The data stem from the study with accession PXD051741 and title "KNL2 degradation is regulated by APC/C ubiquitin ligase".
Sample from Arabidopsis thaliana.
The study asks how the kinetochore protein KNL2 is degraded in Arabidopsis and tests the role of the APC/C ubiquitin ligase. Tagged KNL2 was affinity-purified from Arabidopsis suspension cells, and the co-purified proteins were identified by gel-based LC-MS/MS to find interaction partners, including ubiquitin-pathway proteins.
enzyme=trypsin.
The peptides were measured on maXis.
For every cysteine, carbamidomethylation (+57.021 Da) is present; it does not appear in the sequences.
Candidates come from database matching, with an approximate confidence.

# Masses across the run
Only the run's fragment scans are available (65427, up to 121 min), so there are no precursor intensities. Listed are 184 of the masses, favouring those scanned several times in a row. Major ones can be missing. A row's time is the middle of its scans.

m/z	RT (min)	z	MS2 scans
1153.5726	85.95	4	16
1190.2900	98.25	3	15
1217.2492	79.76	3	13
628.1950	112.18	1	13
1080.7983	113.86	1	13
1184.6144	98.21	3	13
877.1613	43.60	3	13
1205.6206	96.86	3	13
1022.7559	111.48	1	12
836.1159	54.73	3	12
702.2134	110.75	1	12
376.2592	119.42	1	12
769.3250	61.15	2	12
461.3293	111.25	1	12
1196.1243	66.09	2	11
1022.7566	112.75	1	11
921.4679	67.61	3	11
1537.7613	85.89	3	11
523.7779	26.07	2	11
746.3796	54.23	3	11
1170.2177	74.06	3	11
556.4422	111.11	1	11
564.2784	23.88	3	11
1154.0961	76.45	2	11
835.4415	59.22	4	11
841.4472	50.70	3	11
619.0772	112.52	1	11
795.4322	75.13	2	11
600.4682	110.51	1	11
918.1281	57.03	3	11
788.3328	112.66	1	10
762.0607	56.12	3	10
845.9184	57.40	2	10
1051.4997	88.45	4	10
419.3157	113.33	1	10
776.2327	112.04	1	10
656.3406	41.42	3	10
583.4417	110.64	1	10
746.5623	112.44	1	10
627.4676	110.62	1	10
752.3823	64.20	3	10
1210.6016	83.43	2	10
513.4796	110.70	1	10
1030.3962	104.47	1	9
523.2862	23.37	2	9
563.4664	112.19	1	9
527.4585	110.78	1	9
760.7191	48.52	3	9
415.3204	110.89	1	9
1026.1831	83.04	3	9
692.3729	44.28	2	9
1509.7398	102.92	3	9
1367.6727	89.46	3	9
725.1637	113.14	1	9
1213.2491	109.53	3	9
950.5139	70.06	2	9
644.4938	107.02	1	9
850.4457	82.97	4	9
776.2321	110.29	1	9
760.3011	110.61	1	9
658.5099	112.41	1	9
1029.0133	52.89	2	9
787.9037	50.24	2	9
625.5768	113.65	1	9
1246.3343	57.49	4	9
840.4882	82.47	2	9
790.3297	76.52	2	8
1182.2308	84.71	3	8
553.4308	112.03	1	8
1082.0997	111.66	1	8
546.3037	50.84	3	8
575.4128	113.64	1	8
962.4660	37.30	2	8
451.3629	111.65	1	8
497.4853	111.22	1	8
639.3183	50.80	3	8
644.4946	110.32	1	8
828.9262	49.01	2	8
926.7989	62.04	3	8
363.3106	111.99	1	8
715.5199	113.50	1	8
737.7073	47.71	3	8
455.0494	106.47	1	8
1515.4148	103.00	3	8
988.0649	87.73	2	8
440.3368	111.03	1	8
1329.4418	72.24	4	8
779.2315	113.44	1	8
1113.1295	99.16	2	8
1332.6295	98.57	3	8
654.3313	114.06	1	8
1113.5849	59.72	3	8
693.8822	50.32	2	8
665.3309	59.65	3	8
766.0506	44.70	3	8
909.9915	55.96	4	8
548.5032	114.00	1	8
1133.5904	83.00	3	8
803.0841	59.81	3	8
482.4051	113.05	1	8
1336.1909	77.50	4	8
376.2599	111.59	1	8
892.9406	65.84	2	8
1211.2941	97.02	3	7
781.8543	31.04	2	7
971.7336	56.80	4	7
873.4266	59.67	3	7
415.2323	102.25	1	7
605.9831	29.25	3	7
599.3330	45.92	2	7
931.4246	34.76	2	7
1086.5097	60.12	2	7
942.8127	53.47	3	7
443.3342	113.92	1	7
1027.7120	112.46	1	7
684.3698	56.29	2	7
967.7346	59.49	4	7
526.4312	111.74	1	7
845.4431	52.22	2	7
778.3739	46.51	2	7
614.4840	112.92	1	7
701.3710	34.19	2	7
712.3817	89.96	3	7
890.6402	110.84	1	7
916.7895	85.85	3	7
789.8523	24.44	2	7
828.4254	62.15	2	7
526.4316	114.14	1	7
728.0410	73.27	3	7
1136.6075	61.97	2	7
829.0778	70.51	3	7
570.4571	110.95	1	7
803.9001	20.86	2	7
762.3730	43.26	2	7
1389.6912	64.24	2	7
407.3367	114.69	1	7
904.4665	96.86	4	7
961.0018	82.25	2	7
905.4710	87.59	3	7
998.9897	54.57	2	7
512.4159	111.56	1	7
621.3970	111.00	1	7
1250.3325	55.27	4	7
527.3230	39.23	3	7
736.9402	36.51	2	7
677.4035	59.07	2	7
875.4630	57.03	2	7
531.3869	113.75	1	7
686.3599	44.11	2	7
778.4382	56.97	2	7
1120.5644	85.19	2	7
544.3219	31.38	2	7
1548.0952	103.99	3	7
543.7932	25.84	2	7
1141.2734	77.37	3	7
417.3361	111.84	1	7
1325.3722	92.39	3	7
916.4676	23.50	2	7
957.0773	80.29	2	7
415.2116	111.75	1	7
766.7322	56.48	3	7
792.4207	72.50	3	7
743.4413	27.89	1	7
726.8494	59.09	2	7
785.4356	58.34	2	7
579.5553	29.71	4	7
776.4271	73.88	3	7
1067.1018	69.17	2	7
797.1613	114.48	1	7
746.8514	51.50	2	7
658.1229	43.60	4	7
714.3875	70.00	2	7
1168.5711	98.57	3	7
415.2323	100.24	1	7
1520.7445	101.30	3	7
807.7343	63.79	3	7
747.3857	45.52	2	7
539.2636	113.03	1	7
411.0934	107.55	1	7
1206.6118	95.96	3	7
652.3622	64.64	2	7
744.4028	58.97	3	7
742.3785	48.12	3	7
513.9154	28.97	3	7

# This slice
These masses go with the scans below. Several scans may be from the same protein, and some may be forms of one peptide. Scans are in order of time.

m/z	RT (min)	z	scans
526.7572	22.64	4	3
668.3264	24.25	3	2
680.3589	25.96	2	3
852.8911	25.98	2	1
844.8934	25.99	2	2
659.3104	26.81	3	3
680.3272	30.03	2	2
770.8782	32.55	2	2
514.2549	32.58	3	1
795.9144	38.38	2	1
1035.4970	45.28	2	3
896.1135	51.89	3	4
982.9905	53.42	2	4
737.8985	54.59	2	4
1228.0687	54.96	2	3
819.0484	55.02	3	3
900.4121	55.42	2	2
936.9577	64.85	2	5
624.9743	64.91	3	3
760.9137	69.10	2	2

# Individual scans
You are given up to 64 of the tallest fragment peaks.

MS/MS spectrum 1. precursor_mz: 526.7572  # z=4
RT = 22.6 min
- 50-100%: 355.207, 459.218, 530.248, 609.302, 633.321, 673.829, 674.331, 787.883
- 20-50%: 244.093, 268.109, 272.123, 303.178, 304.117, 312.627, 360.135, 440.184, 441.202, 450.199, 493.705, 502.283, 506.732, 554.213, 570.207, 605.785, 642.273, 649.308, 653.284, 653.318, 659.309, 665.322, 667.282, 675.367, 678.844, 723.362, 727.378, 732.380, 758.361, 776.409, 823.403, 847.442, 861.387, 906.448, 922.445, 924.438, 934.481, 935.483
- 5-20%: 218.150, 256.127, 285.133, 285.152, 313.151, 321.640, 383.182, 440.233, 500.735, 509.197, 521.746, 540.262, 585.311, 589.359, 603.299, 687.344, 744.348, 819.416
Proposed peptide: KSNEAEVESLREEYHQR (99%)
Source protein: Golgin candidate 5 (GC5, Q0WVL7)
Annotated peaks: 303.18 [y(2)]; 440.23 [y(3)]; 603.30 [y(4)]; 861.39 [y(6)]; 609.30 [y(9)(2+)]; 673.83 [y(10)(2+)]; 723.36 [y(11)(2+)]; 787.88 [y(12)(2+)]; 823.40 [y(13)(2+)]; 459.22 [b(4)]; 530.25 [b(5)]; 659.31 [b(6)]; 758.36 [b(7)]; 500.74 [y(7)-17(2+)]; 665.32 [y(10)-17(2+)]; 313.15 [b(3)-17]; 441.20 [b(4)-18]; 642.27 [b(6)-17]; 321.64 [b(6)-17(2+)]
Likely co-fragmented peptide: GHMNNVSSVM(+15.99)FHAK (3+), giving 218.15 [y(2)]; 355.21 [y(3)]; 554.21 [b(5)]; 653.28 [b(6)]; 922.45 [y(8)]

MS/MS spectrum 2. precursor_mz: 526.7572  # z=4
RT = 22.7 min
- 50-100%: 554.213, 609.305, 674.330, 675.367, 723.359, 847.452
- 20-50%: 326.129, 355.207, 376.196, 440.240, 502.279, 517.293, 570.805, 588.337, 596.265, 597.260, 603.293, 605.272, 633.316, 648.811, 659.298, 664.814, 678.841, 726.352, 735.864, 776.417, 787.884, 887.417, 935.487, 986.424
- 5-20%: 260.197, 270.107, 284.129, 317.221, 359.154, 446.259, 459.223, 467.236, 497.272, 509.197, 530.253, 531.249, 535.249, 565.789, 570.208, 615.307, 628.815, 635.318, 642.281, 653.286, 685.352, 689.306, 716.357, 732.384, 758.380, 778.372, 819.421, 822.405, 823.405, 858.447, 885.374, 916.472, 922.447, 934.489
Same precursor as scan 1 and at about the same time. Shared peaks include scan 1's b(5), b(6), y(3), y(4), y(9)(2+), y(11)(2+), y(12)(2+) and y(13)(2+).
Proposed peptide: KSNEAEVESLREEYHQR (99%)
Source protein: Golgin candidate 5 (GC5, Q0WVL7)
Annotated peaks: 440.24 [y(3)]; 603.29 [y(4)]; 565.79 [y(8)(2+)]; 609.31 [y(9)(2+)]; 723.36 [y(11)(2+)]; 787.88 [y(12)(2+)]; 823.41 [y(13)(2+)]; 459.22 [b(4)]; 530.25 [b(5)]; 659.30 [b(6)]; 758.38 [b(7)]; 887.42 [b(8)]; 664.81 [y(10)-18(2+)]; 642.28 [b(6)-17]
Likely co-fragmented peptide: GHMNNVSSVM(+15.99)FHAK (3+), giving 326.13 [b(3)]; 355.21 [y(3)]; 502.28 [y(4)]; 554.21 [b(5)]; 653.29 [b(6)]; 922.45 [y(8)]

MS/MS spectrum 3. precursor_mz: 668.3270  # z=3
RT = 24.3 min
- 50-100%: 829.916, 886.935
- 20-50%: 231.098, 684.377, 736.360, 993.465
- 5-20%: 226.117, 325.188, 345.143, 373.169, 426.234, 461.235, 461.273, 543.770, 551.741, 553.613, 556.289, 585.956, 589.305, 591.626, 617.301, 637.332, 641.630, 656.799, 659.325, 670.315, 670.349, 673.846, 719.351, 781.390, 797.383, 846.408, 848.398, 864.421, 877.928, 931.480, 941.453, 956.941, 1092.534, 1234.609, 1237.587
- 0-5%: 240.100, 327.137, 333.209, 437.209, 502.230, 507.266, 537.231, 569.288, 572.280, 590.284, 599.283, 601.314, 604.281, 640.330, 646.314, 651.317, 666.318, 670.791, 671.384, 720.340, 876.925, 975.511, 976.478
Proposed peptide: TENPSQIEQKEEEAGSVK (99%)
Source protein: Golgin candidate 5 (GC5, Q0WVL7)
Annotated peaks: 333.21 [y(3)]; 461.27 [y(5)]; 719.35 [y(7)]; 848.40 [y(8)]; 617.30 [y(11)(2+)]; 673.85 [y(12)(2+)]; 781.39 [y(14)(2+)]; 829.92 [y(15)(2+)]; 553.61 [y(15)(3+)]; 886.94 [y(16)(2+)]; 591.63 [y(16)(3+)]; 231.10 [b(2)]; 345.14 [b(3)]; 543.77 [y(10)-18(2+)]; 877.93 [y(16)-18(2+)]; 569.29 [b(10)-18(2+)]; 426.23 [int PSQI]

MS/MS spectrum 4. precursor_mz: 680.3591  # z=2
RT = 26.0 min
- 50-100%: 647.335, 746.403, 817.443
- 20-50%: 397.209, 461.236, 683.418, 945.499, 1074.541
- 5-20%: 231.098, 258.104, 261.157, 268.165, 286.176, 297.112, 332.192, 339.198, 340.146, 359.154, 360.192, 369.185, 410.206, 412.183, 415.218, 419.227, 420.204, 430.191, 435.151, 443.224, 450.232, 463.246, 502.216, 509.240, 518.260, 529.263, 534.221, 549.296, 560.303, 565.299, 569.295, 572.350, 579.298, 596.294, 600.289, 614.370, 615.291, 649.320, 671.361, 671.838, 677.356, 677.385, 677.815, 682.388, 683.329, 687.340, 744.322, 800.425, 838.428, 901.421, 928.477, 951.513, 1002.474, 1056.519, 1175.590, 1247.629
Proposed peptide: LATEQAVSVEANK (99%)
Source protein: Golgin candidate 5 (GC5, Q0WVL7)
Annotated peaks: 261.16 [y(2)]; 332.19 [y(3)]; 461.24 [y(4)]; 560.30 [y(5)]; 647.34 [y(6)]; 746.40 [y(7)]; 817.44 [y(8)]; 945.50 [y(9)]; 1074.54 [y(10)]; 1175.59 [y(11)]; 286.18 [b(3)]; 415.22 [b(4)]; 443.22 [y(4)-18]; 928.48 [y(9)-17]; 529.26 [y(10)-17(2+)]; 579.30 [y(11)-18(2+)]; 268.17 [b(3)-18]; 397.21 [b(4)-18]; 231.10 [int TE]; 359.15 [int TEQ]; 430.19 [int ATEQ]

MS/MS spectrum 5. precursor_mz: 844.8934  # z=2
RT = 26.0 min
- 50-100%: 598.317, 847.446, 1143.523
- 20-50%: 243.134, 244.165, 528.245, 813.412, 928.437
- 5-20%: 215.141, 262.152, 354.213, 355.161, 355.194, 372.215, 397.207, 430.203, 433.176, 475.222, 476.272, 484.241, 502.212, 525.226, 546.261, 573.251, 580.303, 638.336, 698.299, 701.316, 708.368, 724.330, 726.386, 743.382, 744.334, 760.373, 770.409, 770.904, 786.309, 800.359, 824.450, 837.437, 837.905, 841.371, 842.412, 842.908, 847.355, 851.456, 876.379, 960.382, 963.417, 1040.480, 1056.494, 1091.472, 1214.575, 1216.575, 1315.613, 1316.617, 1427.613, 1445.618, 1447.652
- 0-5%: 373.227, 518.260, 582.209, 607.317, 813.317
Proposed peptide: LEMTASQDSQPEQPK (99%)
Source protein: Golgin candidate 5 (GC5, Q0WVL7)
Annotated peaks: 244.17 [y(2)]; 598.32 [y(5)]; 726.39 [y(6)]; 813.41 [y(7)]; 928.44 [y(8)]; 1056.49 [y(9)]; 1143.52 [y(10)]; 1214.58 [y(11)]; 1315.61 [y(12)]; 243.13 [b(2)]; 475.22 [b(4)]; 546.26 [b(5)]; 876.38 [b(8)]; 963.42 [b(9)]; 1091.47 [b(10)]; 1445.62 [b(13)]; 354.21 [y(3)-18]; 355.19 [y(3)-17]; 484.24 [y(4)-17]; 580.30 [y(5)-18]; 708.37 [y(6)-18]; 528.25 [b(5)-18]; 744.33 [b(7)-17]; 1427.61 [b(13)-18]; 215.14 [a(2)]; 355.16 [int QPE]; 433.18 [int EMTA]; 1316.62 [y(12) iso1]

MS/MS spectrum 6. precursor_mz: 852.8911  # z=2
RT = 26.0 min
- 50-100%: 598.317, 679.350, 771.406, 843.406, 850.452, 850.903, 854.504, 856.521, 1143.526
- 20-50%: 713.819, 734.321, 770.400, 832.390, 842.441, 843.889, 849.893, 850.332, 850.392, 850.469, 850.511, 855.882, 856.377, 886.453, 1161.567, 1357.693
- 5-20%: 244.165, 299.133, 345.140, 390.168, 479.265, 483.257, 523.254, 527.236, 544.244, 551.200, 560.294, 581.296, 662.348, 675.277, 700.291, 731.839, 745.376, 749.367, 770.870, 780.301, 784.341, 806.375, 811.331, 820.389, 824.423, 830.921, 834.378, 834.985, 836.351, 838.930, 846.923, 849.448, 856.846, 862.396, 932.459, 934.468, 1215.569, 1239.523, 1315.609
Compared with scan 5, the neutral mass is about 16.00 Da heavier. Shared peaks include that scan's y(2), y(5), y(10) and y(12).
Proposed peptide: LEM(+15.99)TASQDSQPEQPK (90%)
Source protein: Golgin candidate 5 (GC5, Q0WVL7)
Annotated peaks: 244.17 [y(2)]; 598.32 [y(5)]; 1143.53 [y(10)]; 1315.61 [y(12)]; 390.17 [b(3)]; 483.26 [y(4)-18]; 581.30 [y(5)-17]; 544.24 [b(5)-18]; 843.89 [precursor-18(2+)]

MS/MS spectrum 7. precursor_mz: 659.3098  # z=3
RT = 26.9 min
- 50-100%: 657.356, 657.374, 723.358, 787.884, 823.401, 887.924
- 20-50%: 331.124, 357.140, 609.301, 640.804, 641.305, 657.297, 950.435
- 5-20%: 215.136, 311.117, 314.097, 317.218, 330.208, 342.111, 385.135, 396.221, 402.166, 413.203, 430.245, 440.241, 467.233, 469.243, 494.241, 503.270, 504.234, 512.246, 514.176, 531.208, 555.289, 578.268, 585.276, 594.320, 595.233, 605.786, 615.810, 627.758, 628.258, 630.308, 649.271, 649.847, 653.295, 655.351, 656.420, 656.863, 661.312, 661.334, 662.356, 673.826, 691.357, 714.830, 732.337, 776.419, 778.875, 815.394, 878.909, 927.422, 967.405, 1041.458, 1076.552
Against scan 1, the neutral mass is about 128.09 Da lighter. Recurring here: that scan's y(3), y(9)(2+), y(10)(2+), y(11)(2+), y(12)(2+) and y(13)(2+). Moved by the same mass: that scan's b(4) to 331.12 (b(3) here), b(5) to 402.17 (b(4) here), b(6) to 531.21 (b(5) here).
Proposed peptide: SNEAEVESLREEYHQR (99%)
Source protein: Golgin candidate 5 (GC5, Q0WVL7)
Annotated peaks: 440.24 [y(3)]; 732.34 [y(5)]; 609.30 [y(9)(2+)]; 673.83 [y(10)(2+)]; 723.36 [y(11)(2+)]; 787.88 [y(12)(2+)]; 823.40 [y(13)(2+)]; 887.92 [y(14)(2+)]; 331.12 [b(3)]; 402.17 [b(4)]; 531.21 [b(5)]; 778.88 [y(12)-18(2+)]; 878.91 [y(14)-18(2+)]; 314.10 [b(3)-17]; 385.14 [b(4)-17]; 514.18 [b(5)-17]; 653.30 [precursor-18(3+)]

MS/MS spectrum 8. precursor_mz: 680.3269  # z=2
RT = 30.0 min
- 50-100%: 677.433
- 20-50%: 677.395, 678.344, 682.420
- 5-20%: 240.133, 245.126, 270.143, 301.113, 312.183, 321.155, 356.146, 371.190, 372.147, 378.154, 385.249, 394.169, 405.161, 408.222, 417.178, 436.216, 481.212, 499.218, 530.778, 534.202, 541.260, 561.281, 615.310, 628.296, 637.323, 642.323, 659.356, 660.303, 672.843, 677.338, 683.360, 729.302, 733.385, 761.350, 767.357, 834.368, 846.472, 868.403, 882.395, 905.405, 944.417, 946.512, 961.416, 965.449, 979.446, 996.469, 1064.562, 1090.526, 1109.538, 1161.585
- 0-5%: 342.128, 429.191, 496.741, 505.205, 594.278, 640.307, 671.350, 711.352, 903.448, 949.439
Proposed peptide: YSLQTPESSGYK (90%)
Source protein: Golgin candidate 5 (GC5, Q0WVL7)
Annotated peaks: 541.26 [y(5)]; 767.36 [y(7)]; 868.40 [y(8)]; 996.47 [y(9)]; 1109.54 [y(10)]; 436.22 [y(4)-18]; 979.45 [y(9)-17]

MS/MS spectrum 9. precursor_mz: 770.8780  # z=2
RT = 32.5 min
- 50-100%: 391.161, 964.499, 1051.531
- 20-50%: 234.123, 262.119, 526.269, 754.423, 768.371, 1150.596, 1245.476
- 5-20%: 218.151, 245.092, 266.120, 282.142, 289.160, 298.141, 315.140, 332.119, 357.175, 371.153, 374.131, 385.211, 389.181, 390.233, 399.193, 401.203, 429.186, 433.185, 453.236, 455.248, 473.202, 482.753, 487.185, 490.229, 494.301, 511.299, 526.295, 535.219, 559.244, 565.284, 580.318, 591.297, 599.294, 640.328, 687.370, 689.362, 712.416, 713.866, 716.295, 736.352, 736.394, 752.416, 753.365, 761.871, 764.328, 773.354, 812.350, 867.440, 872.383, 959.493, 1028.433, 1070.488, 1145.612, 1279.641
Proposed peptide: NFEVSPDINHVNR (99%)
Source protein: Golgin candidate 5 (GC5, Q0WVL7)
Annotated peaks: 289.16 [y(2)]; 752.42 [y(6)]; 867.44 [y(7)]; 964.50 [y(8)]; 482.75 [y(8)(2+)]; 1051.53 [y(9)]; 526.27 [y(9)(2+)]; 1150.60 [y(10)]; 1279.64 [y(11)]; 640.33 [y(11)(2+)]; 713.87 [y(12)(2+)]; 262.12 [b(2)]; 391.16 [b(3)]; 490.23 [b(4)]; 245.09 [b(2)-17]; 374.13 [b(3)-17]; 473.20 [b(4)-17]; 559.24 [b(5)-18]; 234.12 [a(2)]; 761.87 [precursor-18(2+)]

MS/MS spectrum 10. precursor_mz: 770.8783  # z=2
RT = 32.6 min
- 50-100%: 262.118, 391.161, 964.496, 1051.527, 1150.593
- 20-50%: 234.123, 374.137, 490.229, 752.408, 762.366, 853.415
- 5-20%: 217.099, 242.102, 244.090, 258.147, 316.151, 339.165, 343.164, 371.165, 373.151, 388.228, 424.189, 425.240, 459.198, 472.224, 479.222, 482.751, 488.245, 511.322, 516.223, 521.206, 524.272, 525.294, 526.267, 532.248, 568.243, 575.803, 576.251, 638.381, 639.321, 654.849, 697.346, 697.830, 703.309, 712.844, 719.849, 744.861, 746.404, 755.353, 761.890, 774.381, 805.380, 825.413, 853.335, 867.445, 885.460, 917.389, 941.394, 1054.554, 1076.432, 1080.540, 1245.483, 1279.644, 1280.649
Same precursor as scan 9 and at about the same time. Shared peaks include that scan's y(6), y(7), y(8), y(8)(2+), y(9), y(9)(2+), y(10) and y(11).
Proposed peptide: NFEVSPDINHVNR (99%)
Source protein: Golgin candidate 5 (GC5, Q0WVL7)
Annotated peaks: 388.23 [y(3)]; 525.29 [y(4)]; 752.41 [y(6)]; 867.45 [y(7)]; 964.50 [y(8)]; 482.75 [y(8)(2+)]; 1051.53 [y(9)]; 526.27 [y(9)(2+)]; 1150.59 [y(10)]; 575.80 [y(10)(2+)]; 1279.64 [y(11)]; 262.12 [b(2)]; 391.16 [b(3)]; 490.23 [b(4)]; 373.15 [b(3)-18]; 374.14 [b(3)-17]; 472.22 [b(4)-18]; 234.12 [a(2)]; 762.37 [precursor-17(2+)]; 316.15 [int EVS]; 343.16 [int DIN]; 1280.65 [y(11) iso1]

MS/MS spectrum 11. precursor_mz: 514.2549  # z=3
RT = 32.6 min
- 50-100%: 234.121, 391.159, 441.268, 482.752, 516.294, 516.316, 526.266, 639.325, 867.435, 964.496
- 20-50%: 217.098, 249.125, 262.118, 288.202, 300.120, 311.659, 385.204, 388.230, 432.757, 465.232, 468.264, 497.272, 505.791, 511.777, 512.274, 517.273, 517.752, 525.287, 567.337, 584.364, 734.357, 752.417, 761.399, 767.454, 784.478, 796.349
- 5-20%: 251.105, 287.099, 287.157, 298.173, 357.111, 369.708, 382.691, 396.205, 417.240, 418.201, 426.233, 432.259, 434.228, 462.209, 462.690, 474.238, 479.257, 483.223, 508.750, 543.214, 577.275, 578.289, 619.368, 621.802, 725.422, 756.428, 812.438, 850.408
The same neutral mass as scan 10, in a different charge state and at about the same time. The peaks in common include scan 10's b(3), y(3), y(4), y(6), y(7), y(8), y(8)(2+) and y(9)(2+).
Proposed peptide: NFEVSPDINHVNR (99%)
Source protein: Golgin candidate 5 (GC5, Q0WVL7)
Annotated peaks: 388.23 [y(3)]; 525.29 [y(4)]; 639.33 [y(5)]; 752.42 [y(6)]; 867.44 [y(7)]; 434.23 [y(7)(2+)]; 964.50 [y(8)]; 482.75 [y(8)(2+)]; 526.27 [y(9)(2+)]; 262.12 [b(2)]; 391.16 [b(3)]; 577.28 [b(10)(2+)]; 311.66 [y(5)-17(2+)]; 850.41 [y(7)-17]; 474.24 [y(8)-17(2+)]; 517.75 [y(9)-17(2+)]; 234.12 [a(2)]; 300.12 [int SPD]

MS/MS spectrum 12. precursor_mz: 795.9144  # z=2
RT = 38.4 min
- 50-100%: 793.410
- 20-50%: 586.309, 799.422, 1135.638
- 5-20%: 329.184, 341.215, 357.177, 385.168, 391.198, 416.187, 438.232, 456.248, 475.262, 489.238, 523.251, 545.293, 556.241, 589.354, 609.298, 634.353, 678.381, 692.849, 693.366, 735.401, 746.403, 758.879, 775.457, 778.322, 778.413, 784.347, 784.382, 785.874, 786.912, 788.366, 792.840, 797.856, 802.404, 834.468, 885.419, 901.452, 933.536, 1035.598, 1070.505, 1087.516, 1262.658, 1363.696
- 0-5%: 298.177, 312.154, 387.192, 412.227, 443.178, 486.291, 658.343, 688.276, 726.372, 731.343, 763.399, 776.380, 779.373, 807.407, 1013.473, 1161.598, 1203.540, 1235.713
Proposed peptide: NIAQEIGSEAKFQR (45%)
Source protein: Bet1-like protein At4g14600 (At4g14600, Q8VXX9), if the peptide is right
Annotated peaks: 778.41 [y(6)]; 1363.70 [y(12)]; 726.37 [b(7)]; 1013.47 [b(10)]; 786.91 [precursor-18(2+)]
Likely co-fragmented peptide: LSGEDGEISDPQWR (2+), giving 586.31 [y(4)]; 688.28 [b(7)]; 788.37 [y(6)]; 901.45 [y(7)]; 1087.52 [y(9)]

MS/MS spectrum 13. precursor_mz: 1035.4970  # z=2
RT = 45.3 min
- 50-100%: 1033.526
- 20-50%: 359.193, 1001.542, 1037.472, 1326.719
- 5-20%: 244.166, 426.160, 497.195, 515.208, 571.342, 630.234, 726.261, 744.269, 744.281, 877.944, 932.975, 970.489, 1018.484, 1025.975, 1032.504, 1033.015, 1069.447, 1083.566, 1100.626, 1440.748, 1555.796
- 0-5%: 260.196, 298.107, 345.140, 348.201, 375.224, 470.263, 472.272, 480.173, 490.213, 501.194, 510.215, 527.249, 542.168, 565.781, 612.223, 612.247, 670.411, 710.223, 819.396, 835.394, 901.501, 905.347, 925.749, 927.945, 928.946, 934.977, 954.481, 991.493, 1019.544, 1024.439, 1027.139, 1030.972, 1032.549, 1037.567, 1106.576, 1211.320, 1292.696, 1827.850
Proposed peptide: EADQADNPEVTETVVLDPK (99%)
Source protein: Golgin candidate 5 (GC5, Q0WVL7)
Annotated peaks: 244.17 [y(2)]; 359.19 [y(3)]; 472.27 [y(4)]; 571.34 [y(5)]; 670.41 [y(6)]; 1001.54 [y(9)]; 1100.63 [y(10)]; 1326.72 [y(12)]; 1440.75 [y(13)]; 1555.80 [y(14)]; 877.94 [y(16)(2+)]; 515.21 [b(5)]; 630.23 [b(6)]; 744.28 [b(7)]; 1069.45 [b(10)]; 298.11 [b(3)-18]; 426.16 [b(4)-18]; 497.20 [b(5)-18]; 612.22 [b(6)-18]; 726.26 [b(7)-18]

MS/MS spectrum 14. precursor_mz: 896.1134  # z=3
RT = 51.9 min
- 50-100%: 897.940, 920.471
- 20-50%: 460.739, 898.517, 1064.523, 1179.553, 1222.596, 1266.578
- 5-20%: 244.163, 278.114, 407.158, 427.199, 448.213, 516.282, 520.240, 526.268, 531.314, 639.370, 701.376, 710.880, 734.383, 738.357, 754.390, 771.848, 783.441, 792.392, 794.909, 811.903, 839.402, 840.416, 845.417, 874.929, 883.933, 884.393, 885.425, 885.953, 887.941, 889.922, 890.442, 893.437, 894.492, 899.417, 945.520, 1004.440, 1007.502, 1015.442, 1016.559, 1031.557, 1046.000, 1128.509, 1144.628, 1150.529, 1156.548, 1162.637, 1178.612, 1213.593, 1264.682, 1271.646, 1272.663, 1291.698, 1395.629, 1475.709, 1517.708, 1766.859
Proposed peptide: IESPVAHPSLIFESDGSPYESSIPK (99%)
Source protein: Golgin candidate 5 (GC5, Q0WVL7)
Annotated peaks: 244.16 [y(2)]; 531.31 [y(5)]; 920.47 [y(8)]; 460.74 [y(8)(2+)]; 1007.50 [y(9)]; 1064.52 [y(10)]; 1179.55 [y(11)]; 1266.58 [y(12)]; 1395.63 [y(13)]; 771.85 [y(14)(2+)]; 1222.60 [y(23)(2+)]; 734.38 [b(7)]; 1031.56 [b(10)]; 516.28 [b(10)(2+)]; 1144.63 [b(11)]; 1291.70 [b(12)]; 710.88 [b(13)(2+)]; 754.39 [b(14)(2+)]; 811.90 [b(15)(2+)]; 840.42 [b(16)(2+)]; 1766.86 [b(17)]; 883.93 [b(17)(2+)]; 1213.59 [y(23)-18(2+)]; 874.93 [b(17)-18(2+)]; 1156.55 [b(22)-18(2+)]; 890.44 [precursor-17(3+)]

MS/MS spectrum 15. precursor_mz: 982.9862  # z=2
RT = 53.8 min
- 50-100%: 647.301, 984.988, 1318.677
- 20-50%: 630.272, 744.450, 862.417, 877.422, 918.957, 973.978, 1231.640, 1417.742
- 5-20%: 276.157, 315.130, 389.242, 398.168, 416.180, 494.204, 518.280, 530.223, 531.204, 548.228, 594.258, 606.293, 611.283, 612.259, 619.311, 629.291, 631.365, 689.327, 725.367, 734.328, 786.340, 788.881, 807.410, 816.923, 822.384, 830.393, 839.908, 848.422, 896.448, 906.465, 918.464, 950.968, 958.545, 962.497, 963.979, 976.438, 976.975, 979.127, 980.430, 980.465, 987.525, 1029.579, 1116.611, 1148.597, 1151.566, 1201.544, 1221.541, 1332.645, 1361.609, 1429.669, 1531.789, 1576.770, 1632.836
Proposed peptide: SSSATNVSDSADVILELEK (99%)
Source protein: Golgin candidate 5 (GC5, Q0WVL7)
Annotated peaks: 276.16 [y(2)]; 389.24 [y(3)]; 518.28 [y(4)]; 631.37 [y(5)]; 744.45 [y(6)]; 958.55 [y(8)]; 1029.58 [y(9)]; 1116.61 [y(10)]; 1231.64 [y(11)]; 1318.68 [y(12)]; 1417.74 [y(13)]; 1531.79 [y(14)]; 1632.84 [y(15)]; 816.92 [y(15)(2+)]; 548.23 [b(6)]; 647.30 [b(7)]; 734.33 [b(8)]; 1221.54 [b(13)]; 315.13 [b(4)-18]; 416.18 [b(5)-18]; 530.22 [b(6)-18]; 531.20 [b(6)-17]; 629.29 [b(7)-18]; 630.27 [b(7)-17]; 1429.67 [b(15)-18]; 973.98 [precursor-18(2+)]

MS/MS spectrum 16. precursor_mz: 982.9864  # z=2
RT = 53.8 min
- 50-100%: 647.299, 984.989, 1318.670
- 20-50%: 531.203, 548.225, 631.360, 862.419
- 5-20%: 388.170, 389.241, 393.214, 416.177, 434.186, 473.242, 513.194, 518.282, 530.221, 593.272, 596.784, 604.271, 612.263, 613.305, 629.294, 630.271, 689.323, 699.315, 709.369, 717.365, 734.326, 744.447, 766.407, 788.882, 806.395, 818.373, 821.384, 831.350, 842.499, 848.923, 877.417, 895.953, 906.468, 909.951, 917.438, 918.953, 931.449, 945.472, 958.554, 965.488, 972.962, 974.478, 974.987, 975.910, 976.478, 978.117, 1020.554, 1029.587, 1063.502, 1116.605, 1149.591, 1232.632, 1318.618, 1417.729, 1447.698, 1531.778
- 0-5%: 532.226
Same precursor as scan 15 and at about the same time. Recurring here: scan 15's y(5), y(6), y(8), y(9), y(10), y(12), y(13) and y(14).
Proposed peptide: SSSATNVSDSADVILELEK (99%)
Source protein: Golgin candidate 5 (GC5, Q0WVL7)
Annotated peaks: 389.24 [y(3)]; 518.28 [y(4)]; 631.36 [y(5)]; 744.45 [y(6)]; 958.55 [y(8)]; 1029.59 [y(9)]; 1116.61 [y(10)]; 1318.67 [y(12)]; 1417.73 [y(13)]; 709.37 [y(13)(2+)]; 1531.78 [y(14)]; 766.41 [y(14)(2+)]; 895.95 [y(17)(2+)]; 434.19 [b(5)]; 548.23 [b(6)]; 647.30 [b(7)]; 734.33 [b(8)]; 1447.70 [b(15)]; 416.18 [b(5)-18]; 530.22 [b(6)-18]; 531.20 [b(6)-17]; 629.29 [b(7)-18]; 630.27 [b(7)-17]; 831.35 [b(9)-18]; 974.48 [precursor-17(2+)]; 974.99 [precursor-17(2+) iso1]

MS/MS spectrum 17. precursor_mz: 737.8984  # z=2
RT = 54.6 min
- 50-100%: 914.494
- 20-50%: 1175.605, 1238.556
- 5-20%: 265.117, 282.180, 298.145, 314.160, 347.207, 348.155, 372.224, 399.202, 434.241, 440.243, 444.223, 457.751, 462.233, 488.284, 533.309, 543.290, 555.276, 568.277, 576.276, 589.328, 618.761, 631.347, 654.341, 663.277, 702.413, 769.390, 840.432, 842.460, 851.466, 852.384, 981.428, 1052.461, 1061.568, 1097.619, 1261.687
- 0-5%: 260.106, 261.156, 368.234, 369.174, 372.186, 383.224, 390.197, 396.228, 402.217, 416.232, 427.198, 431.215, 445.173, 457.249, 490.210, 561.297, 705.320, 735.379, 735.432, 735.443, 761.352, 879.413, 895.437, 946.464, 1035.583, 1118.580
Proposed peptide: VSLGGFPDLTGAVNK (99%)
Source protein: Golgin candidate 5 (GC5, Q0WVL7)
Annotated peaks: 261.16 [y(2)]; 488.28 [y(5)]; 589.33 [y(6)]; 702.41 [y(7)]; 914.49 [y(9)]; 457.75 [y(9)(2+)]; 1061.57 [y(10)]; 1118.58 [y(11)]; 1175.61 [y(12)]; 561.30 [b(6)]; 282.18 [b(3)-18]; 396.23 [b(5)-18]; 543.29 [b(6)-18]; 533.31 [a(6)]; 555.28 [int PDLTGA]

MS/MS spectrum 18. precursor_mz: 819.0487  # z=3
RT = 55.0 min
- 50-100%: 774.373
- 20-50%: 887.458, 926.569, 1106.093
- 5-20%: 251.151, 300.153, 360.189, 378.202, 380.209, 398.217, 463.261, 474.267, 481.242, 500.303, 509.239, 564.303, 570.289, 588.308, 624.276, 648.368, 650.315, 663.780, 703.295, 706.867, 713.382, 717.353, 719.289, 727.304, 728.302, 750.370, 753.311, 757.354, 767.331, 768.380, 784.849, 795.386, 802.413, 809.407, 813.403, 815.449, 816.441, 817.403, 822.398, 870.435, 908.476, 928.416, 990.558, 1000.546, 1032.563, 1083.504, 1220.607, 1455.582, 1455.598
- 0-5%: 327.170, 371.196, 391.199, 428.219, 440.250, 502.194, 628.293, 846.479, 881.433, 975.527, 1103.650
Proposed peptide: ITYMDETTNEQEILGENLEGR (99%)
Source protein: Golgin candidate 5 (GC5, Q0WVL7)
Annotated peaks: 474.27 [y(4)]; 588.31 [y(5)]; 717.35 [y(6)]; 774.37 [y(7)]; 887.46 [y(8)]; 1000.55 [y(9)]; 378.20 [b(3)]; 509.24 [b(4)]; 624.28 [b(5)]; 753.31 [b(6)]; 1455.60 [b(12)]; 757.35 [y(7)-17]; 870.44 [y(8)-17]; 360.19 [b(3)-18]; 300.15 [int LGE]; 371.20 [int QEI]

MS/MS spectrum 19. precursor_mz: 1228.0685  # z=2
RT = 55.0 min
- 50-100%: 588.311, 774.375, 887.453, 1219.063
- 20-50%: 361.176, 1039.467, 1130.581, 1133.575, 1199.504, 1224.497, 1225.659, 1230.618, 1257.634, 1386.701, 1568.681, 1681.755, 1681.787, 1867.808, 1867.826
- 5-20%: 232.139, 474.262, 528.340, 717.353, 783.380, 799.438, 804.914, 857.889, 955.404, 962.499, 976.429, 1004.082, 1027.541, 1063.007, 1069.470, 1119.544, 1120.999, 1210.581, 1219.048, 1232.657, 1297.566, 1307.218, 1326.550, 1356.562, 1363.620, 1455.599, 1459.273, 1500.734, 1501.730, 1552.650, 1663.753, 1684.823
The same neutral mass as scan 18, in a different charge state and at about the same time. Recurring here: that scan's b(12), y(4), y(5), y(6), y(7) and y(8).
Proposed peptide: ITYMDETTNEQEILGENLEGR (99%)
Source protein: Golgin candidate 5 (GC5, Q0WVL7)
Annotated peaks: 232.14 [y(2)]; 361.18 [y(3)]; 474.26 [y(4)]; 588.31 [y(5)]; 717.35 [y(6)]; 774.38 [y(7)]; 887.45 [y(8)]; 1257.63 [y(11)]; 1386.70 [y(12)]; 1500.73 [y(13)]; 1039.47 [y(18)(2+)]; 1121.00 [y(19)(2+)]; 955.40 [b(8)]; 1069.47 [b(9)]; 1326.55 [b(11)]; 1455.60 [b(12)]; 1568.68 [b(13)]; 1681.76 [b(14)]; 1867.83 [b(16)]; 1684.82 [y(15)-18]; 1663.75 [b(14)-18]; 1219.06 [precursor-18(2+)]

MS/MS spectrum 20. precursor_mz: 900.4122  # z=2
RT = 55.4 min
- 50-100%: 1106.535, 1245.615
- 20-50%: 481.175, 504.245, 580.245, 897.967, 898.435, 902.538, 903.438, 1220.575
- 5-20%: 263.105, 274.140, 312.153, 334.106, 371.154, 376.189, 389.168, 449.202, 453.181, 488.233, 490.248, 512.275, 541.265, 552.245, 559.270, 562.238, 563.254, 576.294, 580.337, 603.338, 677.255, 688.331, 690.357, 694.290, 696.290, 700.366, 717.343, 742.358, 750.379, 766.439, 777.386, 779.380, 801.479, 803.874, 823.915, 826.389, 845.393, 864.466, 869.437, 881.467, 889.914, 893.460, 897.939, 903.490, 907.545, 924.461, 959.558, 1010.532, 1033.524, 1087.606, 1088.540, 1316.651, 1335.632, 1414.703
Proposed peptide: MSDFVNPDAGYLLDDK (90%)
Source protein: hypothetical protein (AT9943_LOCUS7649, A0A7G2EBP1)
Annotated peaks: 490.25 [y(4)]; 603.34 [y(5)]; 1106.54 [y(10)]; 1220.58 [y(11)]; 334.11 [b(3)]; 481.18 [b(4)]; 580.25 [b(5)]; 694.29 [b(6)]; 1088.54 [y(10)-18]; 826.39 [y(15)-17(2+)]; 562.24 [b(5)-18]; 677.26 [b(6)-17]; 453.18 [a(4)]; 552.25 [a(5)]; 449.20 [int SDFV]

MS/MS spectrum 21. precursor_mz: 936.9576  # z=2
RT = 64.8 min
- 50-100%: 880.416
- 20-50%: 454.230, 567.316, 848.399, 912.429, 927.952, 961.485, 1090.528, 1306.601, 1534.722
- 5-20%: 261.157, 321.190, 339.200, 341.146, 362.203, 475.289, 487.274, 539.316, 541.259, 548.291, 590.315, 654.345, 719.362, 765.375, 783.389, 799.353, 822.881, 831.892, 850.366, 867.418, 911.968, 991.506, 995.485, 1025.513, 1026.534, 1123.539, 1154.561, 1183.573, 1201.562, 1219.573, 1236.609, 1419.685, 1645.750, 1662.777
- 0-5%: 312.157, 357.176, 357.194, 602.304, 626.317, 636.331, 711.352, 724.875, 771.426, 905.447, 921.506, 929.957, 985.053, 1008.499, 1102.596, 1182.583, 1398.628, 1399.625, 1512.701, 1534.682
Proposed peptide: LPQDLSEEIEEDLTGGK (75%)
Annotated peaks: 261.16 [y(3)]; 362.20 [y(4)]; 475.29 [y(5)]; 590.32 [y(6)]; 719.36 [y(7)]; 848.40 [y(8)]; 961.49 [y(9)]; 1090.53 [y(10)]; 1219.57 [y(11)]; 1306.60 [y(12)]; 1419.69 [y(13)]; 1534.72 [y(14)]; 1662.78 [y(15)]; 831.89 [y(15)(2+)]; 880.42 [y(16)(2+)]; 339.20 [b(3)]; 454.23 [b(4)]; 567.32 [b(5)]; 654.35 [b(6)]; 783.39 [b(7)]; 912.43 [b(8)]; 1025.51 [b(9)]; 1154.56 [b(10)]; 1398.63 [b(12)]; 1201.56 [y(11)-18]; 1645.75 [y(15)-17]; 822.88 [y(15)-18(2+)]; 321.19 [b(3)-18]; 636.33 [b(6)-18]; 765.38 [b(7)-18]; 1008.50 [b(9)-17]; 539.32 [a(5)]; 927.95 [precursor-18(2+)]; 341.15 [int PQD]; 357.18 [int QDL]; 541.26 [int PQDLS]; 1399.63 [b(12) iso1]

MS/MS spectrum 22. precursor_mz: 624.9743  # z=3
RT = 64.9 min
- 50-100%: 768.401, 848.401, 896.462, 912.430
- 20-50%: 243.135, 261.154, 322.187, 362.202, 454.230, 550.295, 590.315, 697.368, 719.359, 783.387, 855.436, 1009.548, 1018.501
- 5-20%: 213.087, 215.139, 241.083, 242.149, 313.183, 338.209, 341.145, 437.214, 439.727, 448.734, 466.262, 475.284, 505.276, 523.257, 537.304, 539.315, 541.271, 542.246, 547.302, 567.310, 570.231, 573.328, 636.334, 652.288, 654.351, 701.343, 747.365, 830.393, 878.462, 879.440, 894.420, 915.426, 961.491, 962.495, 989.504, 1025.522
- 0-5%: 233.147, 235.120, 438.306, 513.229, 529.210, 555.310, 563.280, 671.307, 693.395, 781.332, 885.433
Proposed peptide: LPQDLSEEIEEDLTGGK (75%)
Annotated peaks: 261.15 [y(3)]; 362.20 [y(4)]; 475.28 [y(5)]; 590.32 [y(6)]; 719.36 [y(7)]; 848.40 [y(8)]; 961.49 [y(9)]; 454.23 [b(4)]; 567.31 [b(5)]; 654.35 [b(6)]; 783.39 [b(7)]; 912.43 [b(8)]; 1025.52 [b(9)]; 701.34 [y(7)-18]; 830.39 [y(8)-18]; 550.30 [b(5)-17]; 636.33 [b(6)-18]; 894.42 [b(8)-18]; 539.32 [a(5)]; 215.14 [int LT]; 243.14 [int EI]; 341.15 [int PQD]

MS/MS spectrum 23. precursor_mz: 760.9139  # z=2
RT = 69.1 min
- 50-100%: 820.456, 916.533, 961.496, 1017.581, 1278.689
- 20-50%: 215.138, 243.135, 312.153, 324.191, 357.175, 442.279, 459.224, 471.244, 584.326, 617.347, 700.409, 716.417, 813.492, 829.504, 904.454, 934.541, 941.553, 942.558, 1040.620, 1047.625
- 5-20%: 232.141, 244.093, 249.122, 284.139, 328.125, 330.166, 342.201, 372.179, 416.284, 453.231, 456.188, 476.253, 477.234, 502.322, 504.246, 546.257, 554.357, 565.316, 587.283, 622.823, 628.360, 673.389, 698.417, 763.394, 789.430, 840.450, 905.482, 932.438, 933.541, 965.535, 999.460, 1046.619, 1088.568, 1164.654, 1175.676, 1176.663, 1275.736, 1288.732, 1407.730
Proposed peptide: IENFTSLVDLLEK (99%)
Source protein: hypothetical protein (AT9943_LOCUS7649, A0A7G2EBP1)
Annotated peaks: 502.32 [y(4)]; 617.35 [y(5)]; 716.42 [y(6)]; 829.50 [y(7)]; 916.53 [y(8)]; 1017.58 [y(9)]; 1164.65 [y(10)]; 1278.69 [y(11)]; 1407.73 [y(12)]; 243.14 [b(2)]; 357.18 [b(3)]; 504.25 [b(4)]; 698.42 [y(6)-18]; 587.28 [b(5)-18]; 215.14 [a(2)]; 476.25 [a(4)]; 342.20 [int DLL]; 471.24 [int DLLE]

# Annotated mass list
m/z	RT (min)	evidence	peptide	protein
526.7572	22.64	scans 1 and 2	KSNEAEVESLREEYHQR	GC5
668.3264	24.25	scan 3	TENPSQIEQKEEEAGSVK	GC5
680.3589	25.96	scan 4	LATEQAVSVEANK	GC5
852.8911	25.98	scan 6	LEM(+15.99)TASQDSQPEQPK	GC5
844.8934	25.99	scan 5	LEMTASQDSQPEQPK	GC5
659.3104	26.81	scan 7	SNEAEVESLREEYHQR	GC5
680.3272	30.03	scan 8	YSLQTPESSGYK	GC5
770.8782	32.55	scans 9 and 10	NFEVSPDINHVNR	GC5
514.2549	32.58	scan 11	NFEVSPDINHVNR	GC5
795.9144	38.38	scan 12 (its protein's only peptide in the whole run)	NIAQEIGSEAKFQR (only a guess)	At4g14600, if the peptide is right (rests on one peptide)
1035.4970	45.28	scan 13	EADQADNPEVTETVVLDPK	GC5
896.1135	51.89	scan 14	IESPVAHPSLIFESDGSPYESSIPK	GC5
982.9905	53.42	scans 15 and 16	SSSATNVSDSADVILELEK	GC5
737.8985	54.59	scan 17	VSLGGFPDLTGAVNK	GC5
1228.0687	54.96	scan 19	ITYMDETTNEQEILGENLEGR	GC5
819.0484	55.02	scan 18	ITYMDETTNEQEILGENLEGR	GC5
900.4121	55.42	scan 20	MSDFVNPDAGYLLDDK	hypothetical protein (A0A7G2EBP1)
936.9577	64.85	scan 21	LPQDLSEEIEEDLTGGK (uncertain)	-
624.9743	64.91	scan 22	LPQDLSEEIEEDLTGGK (uncertain)	-
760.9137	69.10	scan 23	IENFTSLVDLLEK	hypothetical protein (A0A7G2EBP1)

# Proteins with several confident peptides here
- Scans 1, 2, 3, 4, 5, 6, 7, 8, 9, 10, 11, 13, 14, 15, 16, 17, 18 and 19: 12 peptides of Golgin candidate 5 (GC5, Q0WVL7). These scans cover residues 8-22, 90-120, 127-145, 161-172, 181-195, 230-250, 255-292, 326-344 and 390-406 of its 956 residues.
- Scans 20 and 23: 2 peptides of hypothetical protein (AT9943_LOCUS7649, A0A7G2EBP1). These scans cover residues 327-342 and 375-387 of its 2646 residues.